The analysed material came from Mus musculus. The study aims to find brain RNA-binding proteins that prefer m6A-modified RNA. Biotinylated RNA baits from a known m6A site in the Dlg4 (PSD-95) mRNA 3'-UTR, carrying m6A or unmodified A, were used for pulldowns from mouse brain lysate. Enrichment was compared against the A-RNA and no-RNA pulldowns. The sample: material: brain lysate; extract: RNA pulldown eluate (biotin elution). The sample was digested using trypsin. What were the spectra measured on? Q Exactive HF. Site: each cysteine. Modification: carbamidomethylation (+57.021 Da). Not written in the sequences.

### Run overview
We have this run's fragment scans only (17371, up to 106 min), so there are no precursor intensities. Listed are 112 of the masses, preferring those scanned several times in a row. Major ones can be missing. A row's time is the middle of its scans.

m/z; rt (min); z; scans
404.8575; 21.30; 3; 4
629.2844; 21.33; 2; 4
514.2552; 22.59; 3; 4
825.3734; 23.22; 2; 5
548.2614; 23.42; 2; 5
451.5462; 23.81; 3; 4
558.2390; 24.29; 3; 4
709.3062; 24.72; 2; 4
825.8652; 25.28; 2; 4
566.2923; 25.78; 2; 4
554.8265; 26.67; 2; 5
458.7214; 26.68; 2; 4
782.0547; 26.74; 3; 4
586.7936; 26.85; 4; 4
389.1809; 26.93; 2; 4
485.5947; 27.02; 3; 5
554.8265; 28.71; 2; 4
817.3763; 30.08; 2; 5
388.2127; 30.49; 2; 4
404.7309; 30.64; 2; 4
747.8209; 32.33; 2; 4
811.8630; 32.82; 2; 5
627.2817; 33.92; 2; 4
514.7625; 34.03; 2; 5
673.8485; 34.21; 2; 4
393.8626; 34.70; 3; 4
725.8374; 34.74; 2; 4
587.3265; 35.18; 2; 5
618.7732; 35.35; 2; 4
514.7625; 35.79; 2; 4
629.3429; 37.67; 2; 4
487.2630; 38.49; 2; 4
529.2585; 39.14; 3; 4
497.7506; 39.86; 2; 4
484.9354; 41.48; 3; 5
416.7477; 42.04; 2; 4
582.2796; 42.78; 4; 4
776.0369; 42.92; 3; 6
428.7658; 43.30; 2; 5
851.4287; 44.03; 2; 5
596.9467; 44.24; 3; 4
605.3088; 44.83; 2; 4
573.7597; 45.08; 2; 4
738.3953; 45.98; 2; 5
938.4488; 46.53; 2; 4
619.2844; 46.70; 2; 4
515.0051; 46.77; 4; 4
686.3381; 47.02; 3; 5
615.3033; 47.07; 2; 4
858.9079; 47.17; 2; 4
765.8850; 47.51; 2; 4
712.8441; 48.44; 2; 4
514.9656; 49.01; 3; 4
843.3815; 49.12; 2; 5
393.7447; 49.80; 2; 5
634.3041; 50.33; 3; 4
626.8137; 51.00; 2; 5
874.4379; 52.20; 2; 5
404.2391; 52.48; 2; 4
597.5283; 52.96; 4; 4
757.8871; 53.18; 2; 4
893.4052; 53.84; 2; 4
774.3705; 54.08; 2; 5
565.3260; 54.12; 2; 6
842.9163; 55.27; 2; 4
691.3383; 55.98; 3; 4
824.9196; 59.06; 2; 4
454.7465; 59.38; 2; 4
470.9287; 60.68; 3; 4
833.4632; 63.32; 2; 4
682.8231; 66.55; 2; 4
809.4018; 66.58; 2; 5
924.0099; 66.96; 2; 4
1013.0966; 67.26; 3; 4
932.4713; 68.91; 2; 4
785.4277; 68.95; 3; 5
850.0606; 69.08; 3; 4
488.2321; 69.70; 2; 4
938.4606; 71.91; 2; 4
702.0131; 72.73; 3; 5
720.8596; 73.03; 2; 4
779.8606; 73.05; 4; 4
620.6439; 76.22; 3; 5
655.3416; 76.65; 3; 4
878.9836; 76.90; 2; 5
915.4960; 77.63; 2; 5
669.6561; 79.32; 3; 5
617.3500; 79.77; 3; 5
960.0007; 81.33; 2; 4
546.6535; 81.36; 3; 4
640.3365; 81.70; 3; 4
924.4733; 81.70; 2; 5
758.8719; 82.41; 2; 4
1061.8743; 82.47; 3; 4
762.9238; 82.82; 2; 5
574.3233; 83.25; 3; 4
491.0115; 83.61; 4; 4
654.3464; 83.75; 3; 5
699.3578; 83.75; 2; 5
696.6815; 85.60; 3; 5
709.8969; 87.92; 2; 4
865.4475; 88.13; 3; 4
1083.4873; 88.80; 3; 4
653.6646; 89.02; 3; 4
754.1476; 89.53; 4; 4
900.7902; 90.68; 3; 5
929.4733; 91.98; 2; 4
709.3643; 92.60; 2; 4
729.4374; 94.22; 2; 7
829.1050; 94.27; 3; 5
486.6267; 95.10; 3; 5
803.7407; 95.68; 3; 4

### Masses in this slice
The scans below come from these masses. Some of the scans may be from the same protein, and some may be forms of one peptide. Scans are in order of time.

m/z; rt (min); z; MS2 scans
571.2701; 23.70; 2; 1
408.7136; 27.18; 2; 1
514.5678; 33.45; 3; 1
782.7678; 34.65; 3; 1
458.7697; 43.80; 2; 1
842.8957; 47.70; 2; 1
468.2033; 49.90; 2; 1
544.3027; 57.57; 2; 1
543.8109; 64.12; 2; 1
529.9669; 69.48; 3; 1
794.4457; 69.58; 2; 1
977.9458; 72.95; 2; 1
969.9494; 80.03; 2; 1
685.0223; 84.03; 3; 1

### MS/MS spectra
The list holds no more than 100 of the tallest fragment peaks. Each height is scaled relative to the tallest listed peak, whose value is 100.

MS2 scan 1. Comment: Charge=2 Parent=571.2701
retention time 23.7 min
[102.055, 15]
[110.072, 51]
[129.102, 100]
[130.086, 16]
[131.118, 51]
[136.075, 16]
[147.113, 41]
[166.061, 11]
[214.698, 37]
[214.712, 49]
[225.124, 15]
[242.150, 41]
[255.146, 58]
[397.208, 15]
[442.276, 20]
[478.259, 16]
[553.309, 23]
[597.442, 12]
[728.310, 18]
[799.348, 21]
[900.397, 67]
Fragment assignments:
102.055 Imm-E
129.102 y1-H2O+
130.086 y1-NH3+
136.075 Imm-Y
147.113 y1+
225.124 b2-NH3+
242.150 b2+
397.208 y3+
728.310 y6+
799.348 y7+
900.397 y8+
Candidate: LQTASDESYK (0.99)
From: Spectrin alpha chain, non-erythrocytic 1 (Sptan1, P16546)

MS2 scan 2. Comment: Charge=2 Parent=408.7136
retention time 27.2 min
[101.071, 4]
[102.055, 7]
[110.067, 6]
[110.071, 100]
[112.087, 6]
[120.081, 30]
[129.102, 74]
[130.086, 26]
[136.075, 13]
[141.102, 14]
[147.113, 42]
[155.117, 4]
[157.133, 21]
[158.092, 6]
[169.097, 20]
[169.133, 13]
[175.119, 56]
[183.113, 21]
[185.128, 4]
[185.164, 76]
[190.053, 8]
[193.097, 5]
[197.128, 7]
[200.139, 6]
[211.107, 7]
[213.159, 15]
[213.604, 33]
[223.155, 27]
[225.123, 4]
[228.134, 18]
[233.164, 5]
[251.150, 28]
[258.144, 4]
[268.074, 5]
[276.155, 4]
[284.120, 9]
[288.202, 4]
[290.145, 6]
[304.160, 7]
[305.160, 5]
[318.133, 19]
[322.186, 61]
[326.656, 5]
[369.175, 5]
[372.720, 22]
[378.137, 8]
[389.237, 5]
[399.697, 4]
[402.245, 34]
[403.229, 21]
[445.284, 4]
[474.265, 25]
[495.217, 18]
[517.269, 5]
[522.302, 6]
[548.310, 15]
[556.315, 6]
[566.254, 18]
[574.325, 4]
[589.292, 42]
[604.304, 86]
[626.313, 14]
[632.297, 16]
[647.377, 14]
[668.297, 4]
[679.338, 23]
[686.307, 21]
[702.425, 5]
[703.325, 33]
Fragment assignments:
112.087 Imm-R-NH3
158.092 y1-NH3+
175.119 y1+
200.139 a2+
211.107 b2-NH3+
228.134 b2+
290.145 y2+
403.229 y3+
474.265 y4+
589.292 y5+
686.307 y6-NH3+
Candidate: LNDALDR (0.99)
From: Microtubule-actin cross-linking factor 1, isoforms 1/2/3/4 (Macf1, Q9QXZ0) (or a close relative)

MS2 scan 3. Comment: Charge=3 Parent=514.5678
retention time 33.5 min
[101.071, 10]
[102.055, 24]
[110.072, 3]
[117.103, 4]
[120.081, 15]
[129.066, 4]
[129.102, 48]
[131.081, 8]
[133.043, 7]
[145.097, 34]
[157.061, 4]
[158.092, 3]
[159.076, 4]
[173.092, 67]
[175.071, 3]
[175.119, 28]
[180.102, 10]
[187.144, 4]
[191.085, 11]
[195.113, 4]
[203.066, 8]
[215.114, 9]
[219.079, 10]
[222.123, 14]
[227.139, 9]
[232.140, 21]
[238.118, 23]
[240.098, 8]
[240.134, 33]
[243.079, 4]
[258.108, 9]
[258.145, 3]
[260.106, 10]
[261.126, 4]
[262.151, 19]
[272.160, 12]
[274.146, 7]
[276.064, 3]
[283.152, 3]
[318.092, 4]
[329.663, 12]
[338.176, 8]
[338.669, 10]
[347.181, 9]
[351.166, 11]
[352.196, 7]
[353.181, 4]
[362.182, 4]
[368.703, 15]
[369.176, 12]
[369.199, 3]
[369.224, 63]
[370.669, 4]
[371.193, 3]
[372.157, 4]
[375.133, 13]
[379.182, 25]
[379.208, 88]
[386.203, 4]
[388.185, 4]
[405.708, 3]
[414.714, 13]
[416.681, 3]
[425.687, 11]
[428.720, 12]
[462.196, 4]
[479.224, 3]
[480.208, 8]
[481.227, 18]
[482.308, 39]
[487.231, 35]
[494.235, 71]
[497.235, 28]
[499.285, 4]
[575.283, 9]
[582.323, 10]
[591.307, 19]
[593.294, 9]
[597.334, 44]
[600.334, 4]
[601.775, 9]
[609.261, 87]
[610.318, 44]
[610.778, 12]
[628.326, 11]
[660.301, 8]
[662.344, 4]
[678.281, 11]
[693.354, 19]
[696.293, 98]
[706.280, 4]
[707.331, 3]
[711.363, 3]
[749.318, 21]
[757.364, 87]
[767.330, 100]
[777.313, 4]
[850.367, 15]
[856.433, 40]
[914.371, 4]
Fragment assignments:
101.071 Imm-Q
102.055 a1+
120.081 Imm-F
131.081 int AS-CO
158.092 y1-NH3+
159.076 int AS
175.071 int SD-CO
175.119 y1+
191.085 int M[Oxidation]A-CO
203.066 int SD
215.114 y2-NH3+
219.079 int M[Oxidation]A
232.140 y2+
240.098 int EQ-H2O
240.134 b2-H2O+
258.108 int EQ
258.145 b2+
261.126 int LM[Oxidation]
318.092 int SDD
353.181 int EQL-H2O
362.182 y3-NH3+
369.176 b3-H2O+
371.193 int EQL
379.182 b6-H2O++
379.208 y3+
386.203 int KEQ
388.185 b6++
494.235 y4+
497.235 b4-H2O+
499.285 int KEQL
600.334 a5+
609.261 y5+
610.318 b5-H2O+
628.326 b5+
678.281 y6-H2O+
696.293 y6+
711.363 b6-CH4SO+
749.318 y7-H2O+
767.330 y7+
850.367 y8-CH4SO+
914.371 y8+
Candidate: EKEQLM[Oxidation]ASDDFGR (0.99)
From: Spectrin alpha chain, non-erythrocytic 1 (Sptan1, P16546)
Looks chimeric with: TAVCDIPPR (2+, m/z 514.76): b2+ 173.092, b3+ 272.160, y3+ 369.224, y4+ 482.308, y5+ 597.334, b6+ 660.301, y6+ 757.364, y7+ 856.433

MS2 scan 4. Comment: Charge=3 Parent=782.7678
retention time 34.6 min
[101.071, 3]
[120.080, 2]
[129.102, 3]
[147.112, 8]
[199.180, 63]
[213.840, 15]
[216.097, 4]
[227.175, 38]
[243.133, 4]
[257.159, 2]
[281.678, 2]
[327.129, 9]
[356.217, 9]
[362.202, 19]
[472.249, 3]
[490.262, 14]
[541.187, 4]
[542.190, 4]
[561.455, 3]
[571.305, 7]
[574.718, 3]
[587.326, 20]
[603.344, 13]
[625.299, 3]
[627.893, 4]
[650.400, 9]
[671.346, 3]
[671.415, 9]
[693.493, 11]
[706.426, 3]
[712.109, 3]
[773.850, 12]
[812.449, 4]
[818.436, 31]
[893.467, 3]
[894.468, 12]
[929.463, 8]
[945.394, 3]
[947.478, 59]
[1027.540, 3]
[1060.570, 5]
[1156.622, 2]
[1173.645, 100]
Fragment assignments:
120.080 Imm-F
199.180 a2+
227.175 b2+
587.326 b11++
1060.570 b10+
1156.622 b11-NH3+
1173.645 b11+
Candidate: LILDGKSFEGLIDTGADVTIIR (0.60); else another sequence or form (0.40)
From: Pro protein (pro, Q7M6U6), if the peptide is right

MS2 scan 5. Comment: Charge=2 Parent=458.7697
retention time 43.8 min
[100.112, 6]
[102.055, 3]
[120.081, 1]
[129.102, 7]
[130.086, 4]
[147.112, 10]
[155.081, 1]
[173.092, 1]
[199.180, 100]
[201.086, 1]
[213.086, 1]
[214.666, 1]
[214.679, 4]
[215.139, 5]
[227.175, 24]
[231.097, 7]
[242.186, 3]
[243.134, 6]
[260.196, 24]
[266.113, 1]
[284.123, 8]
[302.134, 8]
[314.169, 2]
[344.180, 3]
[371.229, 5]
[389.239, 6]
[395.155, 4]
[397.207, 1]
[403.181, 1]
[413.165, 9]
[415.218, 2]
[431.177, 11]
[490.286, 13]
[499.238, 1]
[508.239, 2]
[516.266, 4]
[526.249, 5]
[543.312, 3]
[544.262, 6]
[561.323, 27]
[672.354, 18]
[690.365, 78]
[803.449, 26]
Fragment assignments:
102.055 Imm-E
129.102 y1-H2O+
130.086 y1-NH3+
147.112 y1+
155.081 int AT-H2O
173.092 int AT
199.180 a2+
201.086 int EA
213.086 int TE-H2O
215.139 int LE-CO
227.175 b2+
231.097 int TE
242.186 y2-H2O+
243.134 int LE
260.196 y2+
284.123 int EAT-H2O
302.134 int EAT
314.169 int LEA
344.180 int TEL
371.229 y3-H2O+
389.239 y3+
415.218 int LEAT
431.177 int EATE
490.286 y4+
543.312 y5-H2O+
561.323 y5+
672.354 y6-H2O+
690.365 y6+
803.449 y7+
Candidate: LLEATELK (0.99)
From: Spectrin alpha chain, non-erythrocytic 1 (Sptan1, P16546)

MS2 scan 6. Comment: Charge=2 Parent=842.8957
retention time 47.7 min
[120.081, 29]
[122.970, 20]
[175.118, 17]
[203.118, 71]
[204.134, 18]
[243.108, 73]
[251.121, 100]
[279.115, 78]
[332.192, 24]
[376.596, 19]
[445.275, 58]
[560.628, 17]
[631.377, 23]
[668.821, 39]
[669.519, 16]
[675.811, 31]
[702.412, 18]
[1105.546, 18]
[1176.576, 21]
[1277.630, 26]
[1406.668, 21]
Fragment assignments:
120.081 Imm-F
204.134 y2+
251.121 a2+
279.115 b2+
332.192 y3+
445.275 y4+
631.377 y6+
702.412 y7+
1105.546 y11+
1176.576 y12+
1277.630 y13+
1406.668 y14+
Candidate: FMETADSNSASVLQGK (0.99)
From: Microtubule-actin cross-linking factor 1, isoforms 1/2/3/4 (Macf1, Q9QXZ0)

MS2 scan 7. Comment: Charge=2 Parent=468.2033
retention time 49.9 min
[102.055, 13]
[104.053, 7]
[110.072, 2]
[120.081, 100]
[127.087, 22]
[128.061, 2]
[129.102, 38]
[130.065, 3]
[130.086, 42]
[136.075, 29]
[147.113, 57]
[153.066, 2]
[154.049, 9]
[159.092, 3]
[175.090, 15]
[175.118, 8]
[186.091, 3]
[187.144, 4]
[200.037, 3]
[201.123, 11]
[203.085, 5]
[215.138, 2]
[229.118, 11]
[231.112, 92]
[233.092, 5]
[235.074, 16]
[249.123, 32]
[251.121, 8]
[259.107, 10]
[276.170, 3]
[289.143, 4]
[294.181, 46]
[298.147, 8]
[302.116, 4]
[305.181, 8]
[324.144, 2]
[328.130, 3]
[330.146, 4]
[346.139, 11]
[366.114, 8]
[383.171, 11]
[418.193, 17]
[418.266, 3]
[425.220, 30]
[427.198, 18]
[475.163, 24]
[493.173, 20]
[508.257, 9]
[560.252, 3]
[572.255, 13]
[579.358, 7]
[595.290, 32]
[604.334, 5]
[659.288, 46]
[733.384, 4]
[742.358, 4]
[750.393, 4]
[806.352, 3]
Fragment assignments:
102.055 a1+
104.053 Imm-M
120.081 Imm-F
129.102 y1-H2O+
130.086 y1-NH3+
147.113 y1+
235.074 int SM[Oxidation]
249.123 a2+
259.107 b2-H2O+
276.170 y2-H2O+
294.181 y2+
298.147 y5-CH4SO++
330.146 y5++
346.139 b3-H2O+
366.114 int SM[Oxidation]M
425.220 y3+
493.173 b4-H2O+
508.257 y4-CH4SO+
572.255 y4+
595.290 y5-CH4SO+
659.288 y5+
742.358 y6-CH4SO+
806.352 y6+
Candidate: EFSM[Oxidation]MFK (0.99)
From: Spectrin alpha chain, non-erythrocytic 1 (Sptan1, P16546)

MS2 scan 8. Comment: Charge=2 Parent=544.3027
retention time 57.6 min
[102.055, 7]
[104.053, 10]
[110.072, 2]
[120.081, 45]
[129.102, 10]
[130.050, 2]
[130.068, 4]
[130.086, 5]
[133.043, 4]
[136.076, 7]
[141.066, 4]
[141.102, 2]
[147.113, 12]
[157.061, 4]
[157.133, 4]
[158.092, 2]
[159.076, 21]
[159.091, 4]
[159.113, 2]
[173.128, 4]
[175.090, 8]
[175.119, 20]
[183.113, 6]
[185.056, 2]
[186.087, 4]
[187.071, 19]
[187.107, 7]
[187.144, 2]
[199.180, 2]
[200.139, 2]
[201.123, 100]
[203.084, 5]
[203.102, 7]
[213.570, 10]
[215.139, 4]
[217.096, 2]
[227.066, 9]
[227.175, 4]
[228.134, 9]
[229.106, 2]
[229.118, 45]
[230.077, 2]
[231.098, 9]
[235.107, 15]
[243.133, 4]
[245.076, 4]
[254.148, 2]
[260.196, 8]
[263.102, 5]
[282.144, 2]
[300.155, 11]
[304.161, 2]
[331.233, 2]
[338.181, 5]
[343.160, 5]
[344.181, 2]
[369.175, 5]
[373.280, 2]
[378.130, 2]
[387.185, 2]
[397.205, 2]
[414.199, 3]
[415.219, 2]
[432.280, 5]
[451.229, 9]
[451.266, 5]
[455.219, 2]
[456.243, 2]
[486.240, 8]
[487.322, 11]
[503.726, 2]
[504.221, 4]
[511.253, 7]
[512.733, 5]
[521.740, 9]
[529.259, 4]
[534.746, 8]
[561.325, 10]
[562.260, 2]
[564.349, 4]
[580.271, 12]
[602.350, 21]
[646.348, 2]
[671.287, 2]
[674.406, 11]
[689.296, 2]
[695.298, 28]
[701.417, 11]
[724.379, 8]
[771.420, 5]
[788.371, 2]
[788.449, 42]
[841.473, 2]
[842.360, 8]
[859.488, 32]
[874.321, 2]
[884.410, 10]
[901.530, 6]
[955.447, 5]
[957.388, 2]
Fragment assignments:
129.102 y1-H2O+
130.086 y1-NH3+
147.113 y1+
201.123 a2+
229.118 b2+
260.196 y2+
282.144 b3-H2O+
300.155 b3+
343.160 int N[Deamidated]NL
369.175 b4-H2O+
373.280 y3+
387.185 b4+
456.243 int N[Deamidated]NLL
487.322 y4+
602.350 y5+
701.417 y6+
771.420 y7-NH3+
788.449 y7+
841.473 y8-H2O+
859.488 y8+
Candidate: DLASVN[Deamidated]NLLK (0.95)
From: Spectrin alpha chain, non-erythrocytic 1 (Sptan1, P16546)

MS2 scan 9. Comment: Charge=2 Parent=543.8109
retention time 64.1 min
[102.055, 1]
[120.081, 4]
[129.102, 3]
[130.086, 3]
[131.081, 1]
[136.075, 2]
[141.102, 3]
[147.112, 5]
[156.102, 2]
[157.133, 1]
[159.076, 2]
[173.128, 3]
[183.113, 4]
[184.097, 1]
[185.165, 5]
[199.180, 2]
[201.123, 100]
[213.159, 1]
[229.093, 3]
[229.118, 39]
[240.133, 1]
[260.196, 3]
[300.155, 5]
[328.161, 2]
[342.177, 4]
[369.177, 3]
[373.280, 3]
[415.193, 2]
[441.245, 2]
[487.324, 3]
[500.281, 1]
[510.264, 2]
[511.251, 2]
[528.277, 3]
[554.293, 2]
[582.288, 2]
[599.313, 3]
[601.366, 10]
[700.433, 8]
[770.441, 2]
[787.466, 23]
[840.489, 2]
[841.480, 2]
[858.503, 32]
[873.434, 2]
Against scan 8, this peptide measures about 0.98 Da lighter. The peaks in common include scan 8's b2+, b3+, y1+, y2+, y3+ and y4+. Shifted by that mass: scan 8's y5+ to 601.366, y6+ to 700.433, y7+ to 787.466, y8+ to 858.503.
Fragment assignments:
129.102 y1-H2O+
130.086 y1-NH3+
131.081 int AS-CO
147.112 y1+
159.076 int AS
201.123 a2+
229.093 int NN
229.118 b2+
260.196 y2+
300.155 b3+
328.161 int VNN
342.177 int NNL
369.177 b4-H2O+
373.280 y3+
415.193 int SVNN
441.245 int VNNL
487.324 y4+
582.288 b6-H2O+
601.366 y5+
700.433 y6+
770.441 y7-NH3+
787.466 y7+
840.489 y8-H2O+
841.480 y8-NH3+
858.503 y8+
Candidate: DLASVNNLLK (0.99)
From: Spectrin alpha chain, non-erythrocytic 1 (Sptan1, P16546)

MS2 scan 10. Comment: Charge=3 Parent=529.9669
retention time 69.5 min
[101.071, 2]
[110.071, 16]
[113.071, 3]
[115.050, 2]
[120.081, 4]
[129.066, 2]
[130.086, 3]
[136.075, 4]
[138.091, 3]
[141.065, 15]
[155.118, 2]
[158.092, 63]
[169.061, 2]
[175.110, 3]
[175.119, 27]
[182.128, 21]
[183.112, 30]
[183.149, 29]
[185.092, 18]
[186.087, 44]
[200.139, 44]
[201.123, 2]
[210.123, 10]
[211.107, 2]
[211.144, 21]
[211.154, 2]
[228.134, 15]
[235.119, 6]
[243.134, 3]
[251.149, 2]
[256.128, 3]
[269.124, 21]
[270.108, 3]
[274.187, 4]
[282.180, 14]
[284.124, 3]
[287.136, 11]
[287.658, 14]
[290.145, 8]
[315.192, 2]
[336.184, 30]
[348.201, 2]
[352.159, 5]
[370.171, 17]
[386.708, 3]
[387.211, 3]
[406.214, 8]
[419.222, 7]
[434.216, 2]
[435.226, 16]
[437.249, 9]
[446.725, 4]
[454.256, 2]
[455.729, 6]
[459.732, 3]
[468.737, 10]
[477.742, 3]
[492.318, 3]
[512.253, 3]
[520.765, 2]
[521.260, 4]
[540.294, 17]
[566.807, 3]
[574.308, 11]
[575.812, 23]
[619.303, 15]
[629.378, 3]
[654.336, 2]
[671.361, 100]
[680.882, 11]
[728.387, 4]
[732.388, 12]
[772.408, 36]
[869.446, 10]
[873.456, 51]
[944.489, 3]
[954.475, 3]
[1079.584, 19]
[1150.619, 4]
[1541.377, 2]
Fragment assignments:
101.071 a1+
110.071 Imm-H
158.092 y1-NH3+
175.119 y1+
200.139 a2+
210.123 b2-H2O+
211.107 b2-NH3+
228.134 b2+
282.180 int PIA
290.145 y2+
348.201 int PLH
435.226 y7++
454.256 y12+++
492.318 int PIAPL
540.294 y9++
566.807 y10-H2O++
575.812 y10++
619.303 y5+
629.378 int PIAPLH
680.882 y12++
732.388 y6+
869.446 y7+
1079.584 y9+
1150.619 y10+
Candidate: QVPIAPLHLSLEDR (0.99)
From: Myosin phosphatase Rho-interacting protein (Mprip, P97434)

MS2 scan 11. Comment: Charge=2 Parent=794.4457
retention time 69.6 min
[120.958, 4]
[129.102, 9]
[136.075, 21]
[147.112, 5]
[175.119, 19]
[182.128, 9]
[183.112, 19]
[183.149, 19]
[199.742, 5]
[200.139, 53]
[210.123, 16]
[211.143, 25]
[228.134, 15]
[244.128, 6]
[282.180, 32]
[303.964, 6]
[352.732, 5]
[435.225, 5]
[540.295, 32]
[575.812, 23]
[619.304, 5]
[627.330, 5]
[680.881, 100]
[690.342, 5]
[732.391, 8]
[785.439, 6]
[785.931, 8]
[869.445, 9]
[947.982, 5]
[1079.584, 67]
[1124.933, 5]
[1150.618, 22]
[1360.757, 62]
Same neutral mass as scan 10, at another charge and at about the same time. Recurring here: that scan's y6+, y7+, y7++, y9+, y9++, y10+, y10++ and y12++.
Fragment assignments:
175.119 y1+
183.149 int PI-CO
200.139 a2+
210.123 b2-H2O+
211.143 int PI
228.134 b2+
282.180 int PIA
435.225 y7++
540.295 y9++
575.812 y10++
619.304 y5+
680.881 y12++
732.391 y6+
785.439 parent-H2O++
785.931 parent-NH3++
869.445 y7+
1079.584 y9+
1150.618 y10+
1360.757 y12+
Candidate: QVPIAPLHLSLEDR (0.99)
From: Myosin phosphatase Rho-interacting protein (Mprip, P97434)

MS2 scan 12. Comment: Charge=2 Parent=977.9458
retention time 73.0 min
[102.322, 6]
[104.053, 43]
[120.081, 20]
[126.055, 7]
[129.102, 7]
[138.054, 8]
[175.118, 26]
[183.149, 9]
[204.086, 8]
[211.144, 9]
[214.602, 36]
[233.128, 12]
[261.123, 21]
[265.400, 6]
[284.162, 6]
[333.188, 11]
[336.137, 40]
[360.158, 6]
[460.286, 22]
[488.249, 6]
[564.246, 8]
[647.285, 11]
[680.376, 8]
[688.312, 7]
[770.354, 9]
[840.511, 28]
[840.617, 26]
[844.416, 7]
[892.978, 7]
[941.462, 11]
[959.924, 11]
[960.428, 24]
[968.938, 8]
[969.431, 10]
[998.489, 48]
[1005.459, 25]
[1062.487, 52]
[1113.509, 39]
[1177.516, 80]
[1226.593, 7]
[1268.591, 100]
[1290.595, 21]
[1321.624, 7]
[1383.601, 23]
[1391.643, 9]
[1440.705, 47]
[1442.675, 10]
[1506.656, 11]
Fragment assignments:
104.053 Imm-M
120.081 Imm-F
175.118 y1+
336.137 b3+
360.158 int MLD
460.286 y4+
564.246 b5+
647.285 b6-H2O+
844.416 y8-CH4SO+
941.462 y9-CH4SO+
968.938 parent-H2O++
969.431 parent-NH3++
998.489 y10-CH4SO+
1005.459 y9+
1062.487 y10+
1113.509 y11-CH4SO+
1177.516 y11+
1226.593 y12-CH4SO+
1290.595 y12+
1391.643 y13+
1442.675 y14-CH4SO+
1506.656 y14+
Candidate: FGMLDTIDGPGM[Oxidation]EDTALR (0.99)
From: Myosin phosphatase Rho-interacting protein (Mprip, P97434)

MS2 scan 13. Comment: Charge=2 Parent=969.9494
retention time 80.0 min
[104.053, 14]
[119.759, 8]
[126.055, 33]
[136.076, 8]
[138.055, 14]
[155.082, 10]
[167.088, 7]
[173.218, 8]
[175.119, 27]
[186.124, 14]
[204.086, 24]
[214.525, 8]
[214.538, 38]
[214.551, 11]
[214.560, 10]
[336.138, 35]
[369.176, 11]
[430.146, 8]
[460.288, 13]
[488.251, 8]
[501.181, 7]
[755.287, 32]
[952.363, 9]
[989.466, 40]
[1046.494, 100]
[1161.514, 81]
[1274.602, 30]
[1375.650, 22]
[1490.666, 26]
Relative to scan 12, this peptide measures about 15.99 Da lighter. Recurring here: scan 12's b3+, y1+ and y4+. Moved by the same mass: that scan's y9+ to 989.466, y10+ to 1046.494, y11+ to 1161.514, y12+ to 1274.602, y13+ to 1375.650.
Fragment assignments:
104.053 Imm-M
155.082 int GP
175.119 y1+
336.138 b3+
460.288 y4+
989.466 y9+
1046.494 y10+
1161.514 y11+
1274.602 y12+
1375.650 y13+
1490.666 y14+
Candidate: FGMLDTIDGPGMEDTALR (0.99)
From: Myosin phosphatase Rho-interacting protein (Mprip, P97434)

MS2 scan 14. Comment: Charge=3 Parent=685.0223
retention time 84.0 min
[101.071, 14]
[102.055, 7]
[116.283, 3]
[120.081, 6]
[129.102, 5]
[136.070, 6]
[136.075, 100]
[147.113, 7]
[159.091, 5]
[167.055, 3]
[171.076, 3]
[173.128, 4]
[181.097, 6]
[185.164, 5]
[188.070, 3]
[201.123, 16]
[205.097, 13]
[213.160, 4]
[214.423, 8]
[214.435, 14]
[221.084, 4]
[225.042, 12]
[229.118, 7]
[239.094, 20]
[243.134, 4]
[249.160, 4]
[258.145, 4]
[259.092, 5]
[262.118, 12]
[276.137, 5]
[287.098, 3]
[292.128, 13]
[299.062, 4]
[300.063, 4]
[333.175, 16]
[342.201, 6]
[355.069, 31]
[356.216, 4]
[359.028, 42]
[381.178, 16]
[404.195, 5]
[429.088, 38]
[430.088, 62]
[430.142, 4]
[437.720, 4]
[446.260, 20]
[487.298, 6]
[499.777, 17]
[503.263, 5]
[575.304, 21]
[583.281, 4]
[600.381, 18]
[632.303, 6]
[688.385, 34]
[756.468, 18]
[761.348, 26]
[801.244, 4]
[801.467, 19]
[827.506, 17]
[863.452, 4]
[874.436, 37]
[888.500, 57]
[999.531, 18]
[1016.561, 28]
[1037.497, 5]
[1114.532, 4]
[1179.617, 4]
Fragment assignments:
101.071 Imm-Q
102.055 Imm-E
129.102 y1-H2O+
136.075 Imm-Y
147.113 y1+
173.128 int SL-CO
201.123 int SL
229.118 int VE
243.134 int EL
258.145 y2-H2O+
259.092 int EE
276.137 b2+
292.128 int YQ
333.175 y3+
356.216 int LLE
381.178 b6++
404.195 b3+
437.720 b7++
446.260 y4+
499.777 y9-H2O++
503.263 b4+
575.304 y5+
583.281 b9++
632.303 b5+
688.385 y6+
761.348 b6+
801.467 y7+
874.436 b7+
888.500 y8+
999.531 y9-NH3+
1016.561 y9+
1037.497 b8+
1179.617 y10+
Candidate: M[Oxidation]KQVEELYQSLLELGEK (0.99)
From: Spectrin alpha chain, non-erythrocytic 1 (Sptan1, P16546)

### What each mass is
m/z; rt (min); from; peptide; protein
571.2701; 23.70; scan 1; LQTASDESYK; Sptan1
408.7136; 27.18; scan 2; LNDALDR; Macf1 (or a close relative)
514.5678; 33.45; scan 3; EKEQLM[Oxidation]ASDDFGR; Sptan1
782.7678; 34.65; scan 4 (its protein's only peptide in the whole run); LILDGKSFEGLIDTGADVTIIR (uncertain); pro, if the peptide is right (rests on one peptide)
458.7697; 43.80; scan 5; LLEATELK; Sptan1
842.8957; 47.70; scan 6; FMETADSNSASVLQGK; Macf1
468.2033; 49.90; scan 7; EFSM[Oxidation]MFK; Sptan1
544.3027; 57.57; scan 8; DLASVN[Deamidated]NLLK; Sptan1
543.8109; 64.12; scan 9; DLASVNNLLK; Sptan1
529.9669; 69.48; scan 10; QVPIAPLHLSLEDR; Mprip
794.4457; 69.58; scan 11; QVPIAPLHLSLEDR; Mprip
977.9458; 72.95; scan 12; FGMLDTIDGPGM[Oxidation]EDTALR; Mprip
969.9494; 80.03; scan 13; FGMLDTIDGPGMEDTALR; Mprip
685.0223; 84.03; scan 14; M[Oxidation]KQVEELYQSLLELGEK; Sptan1

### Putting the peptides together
- Scans 1, 3, 5, 7, 8, 9 and 14: 6 peptides of Spectrin alpha chain, non-erythrocytic 1 (Sptan1, P16546). These scans cover residues 273-285, 663-670, 1066-1082, 1571-1580, 1689-1698 and 2327-2333 of its 2472 residues.
- Scans 2 and 6: 2 peptides of Microtubule-actin cross-linking factor 1, isoforms 1/2/3/4 (Macf1, Q9QXZ0). These scans cover residues 4141-4156 and 6966-6972 of its 7354 residues. 1 of the peptides could also come from a close relative.
- Scans 10, 11, 12 and 13: 2 peptides of Myosin phosphatase Rho-interacting protein (Mprip, P97434). These scans cover residues 594-611 and 652-665 of its 1024 residues.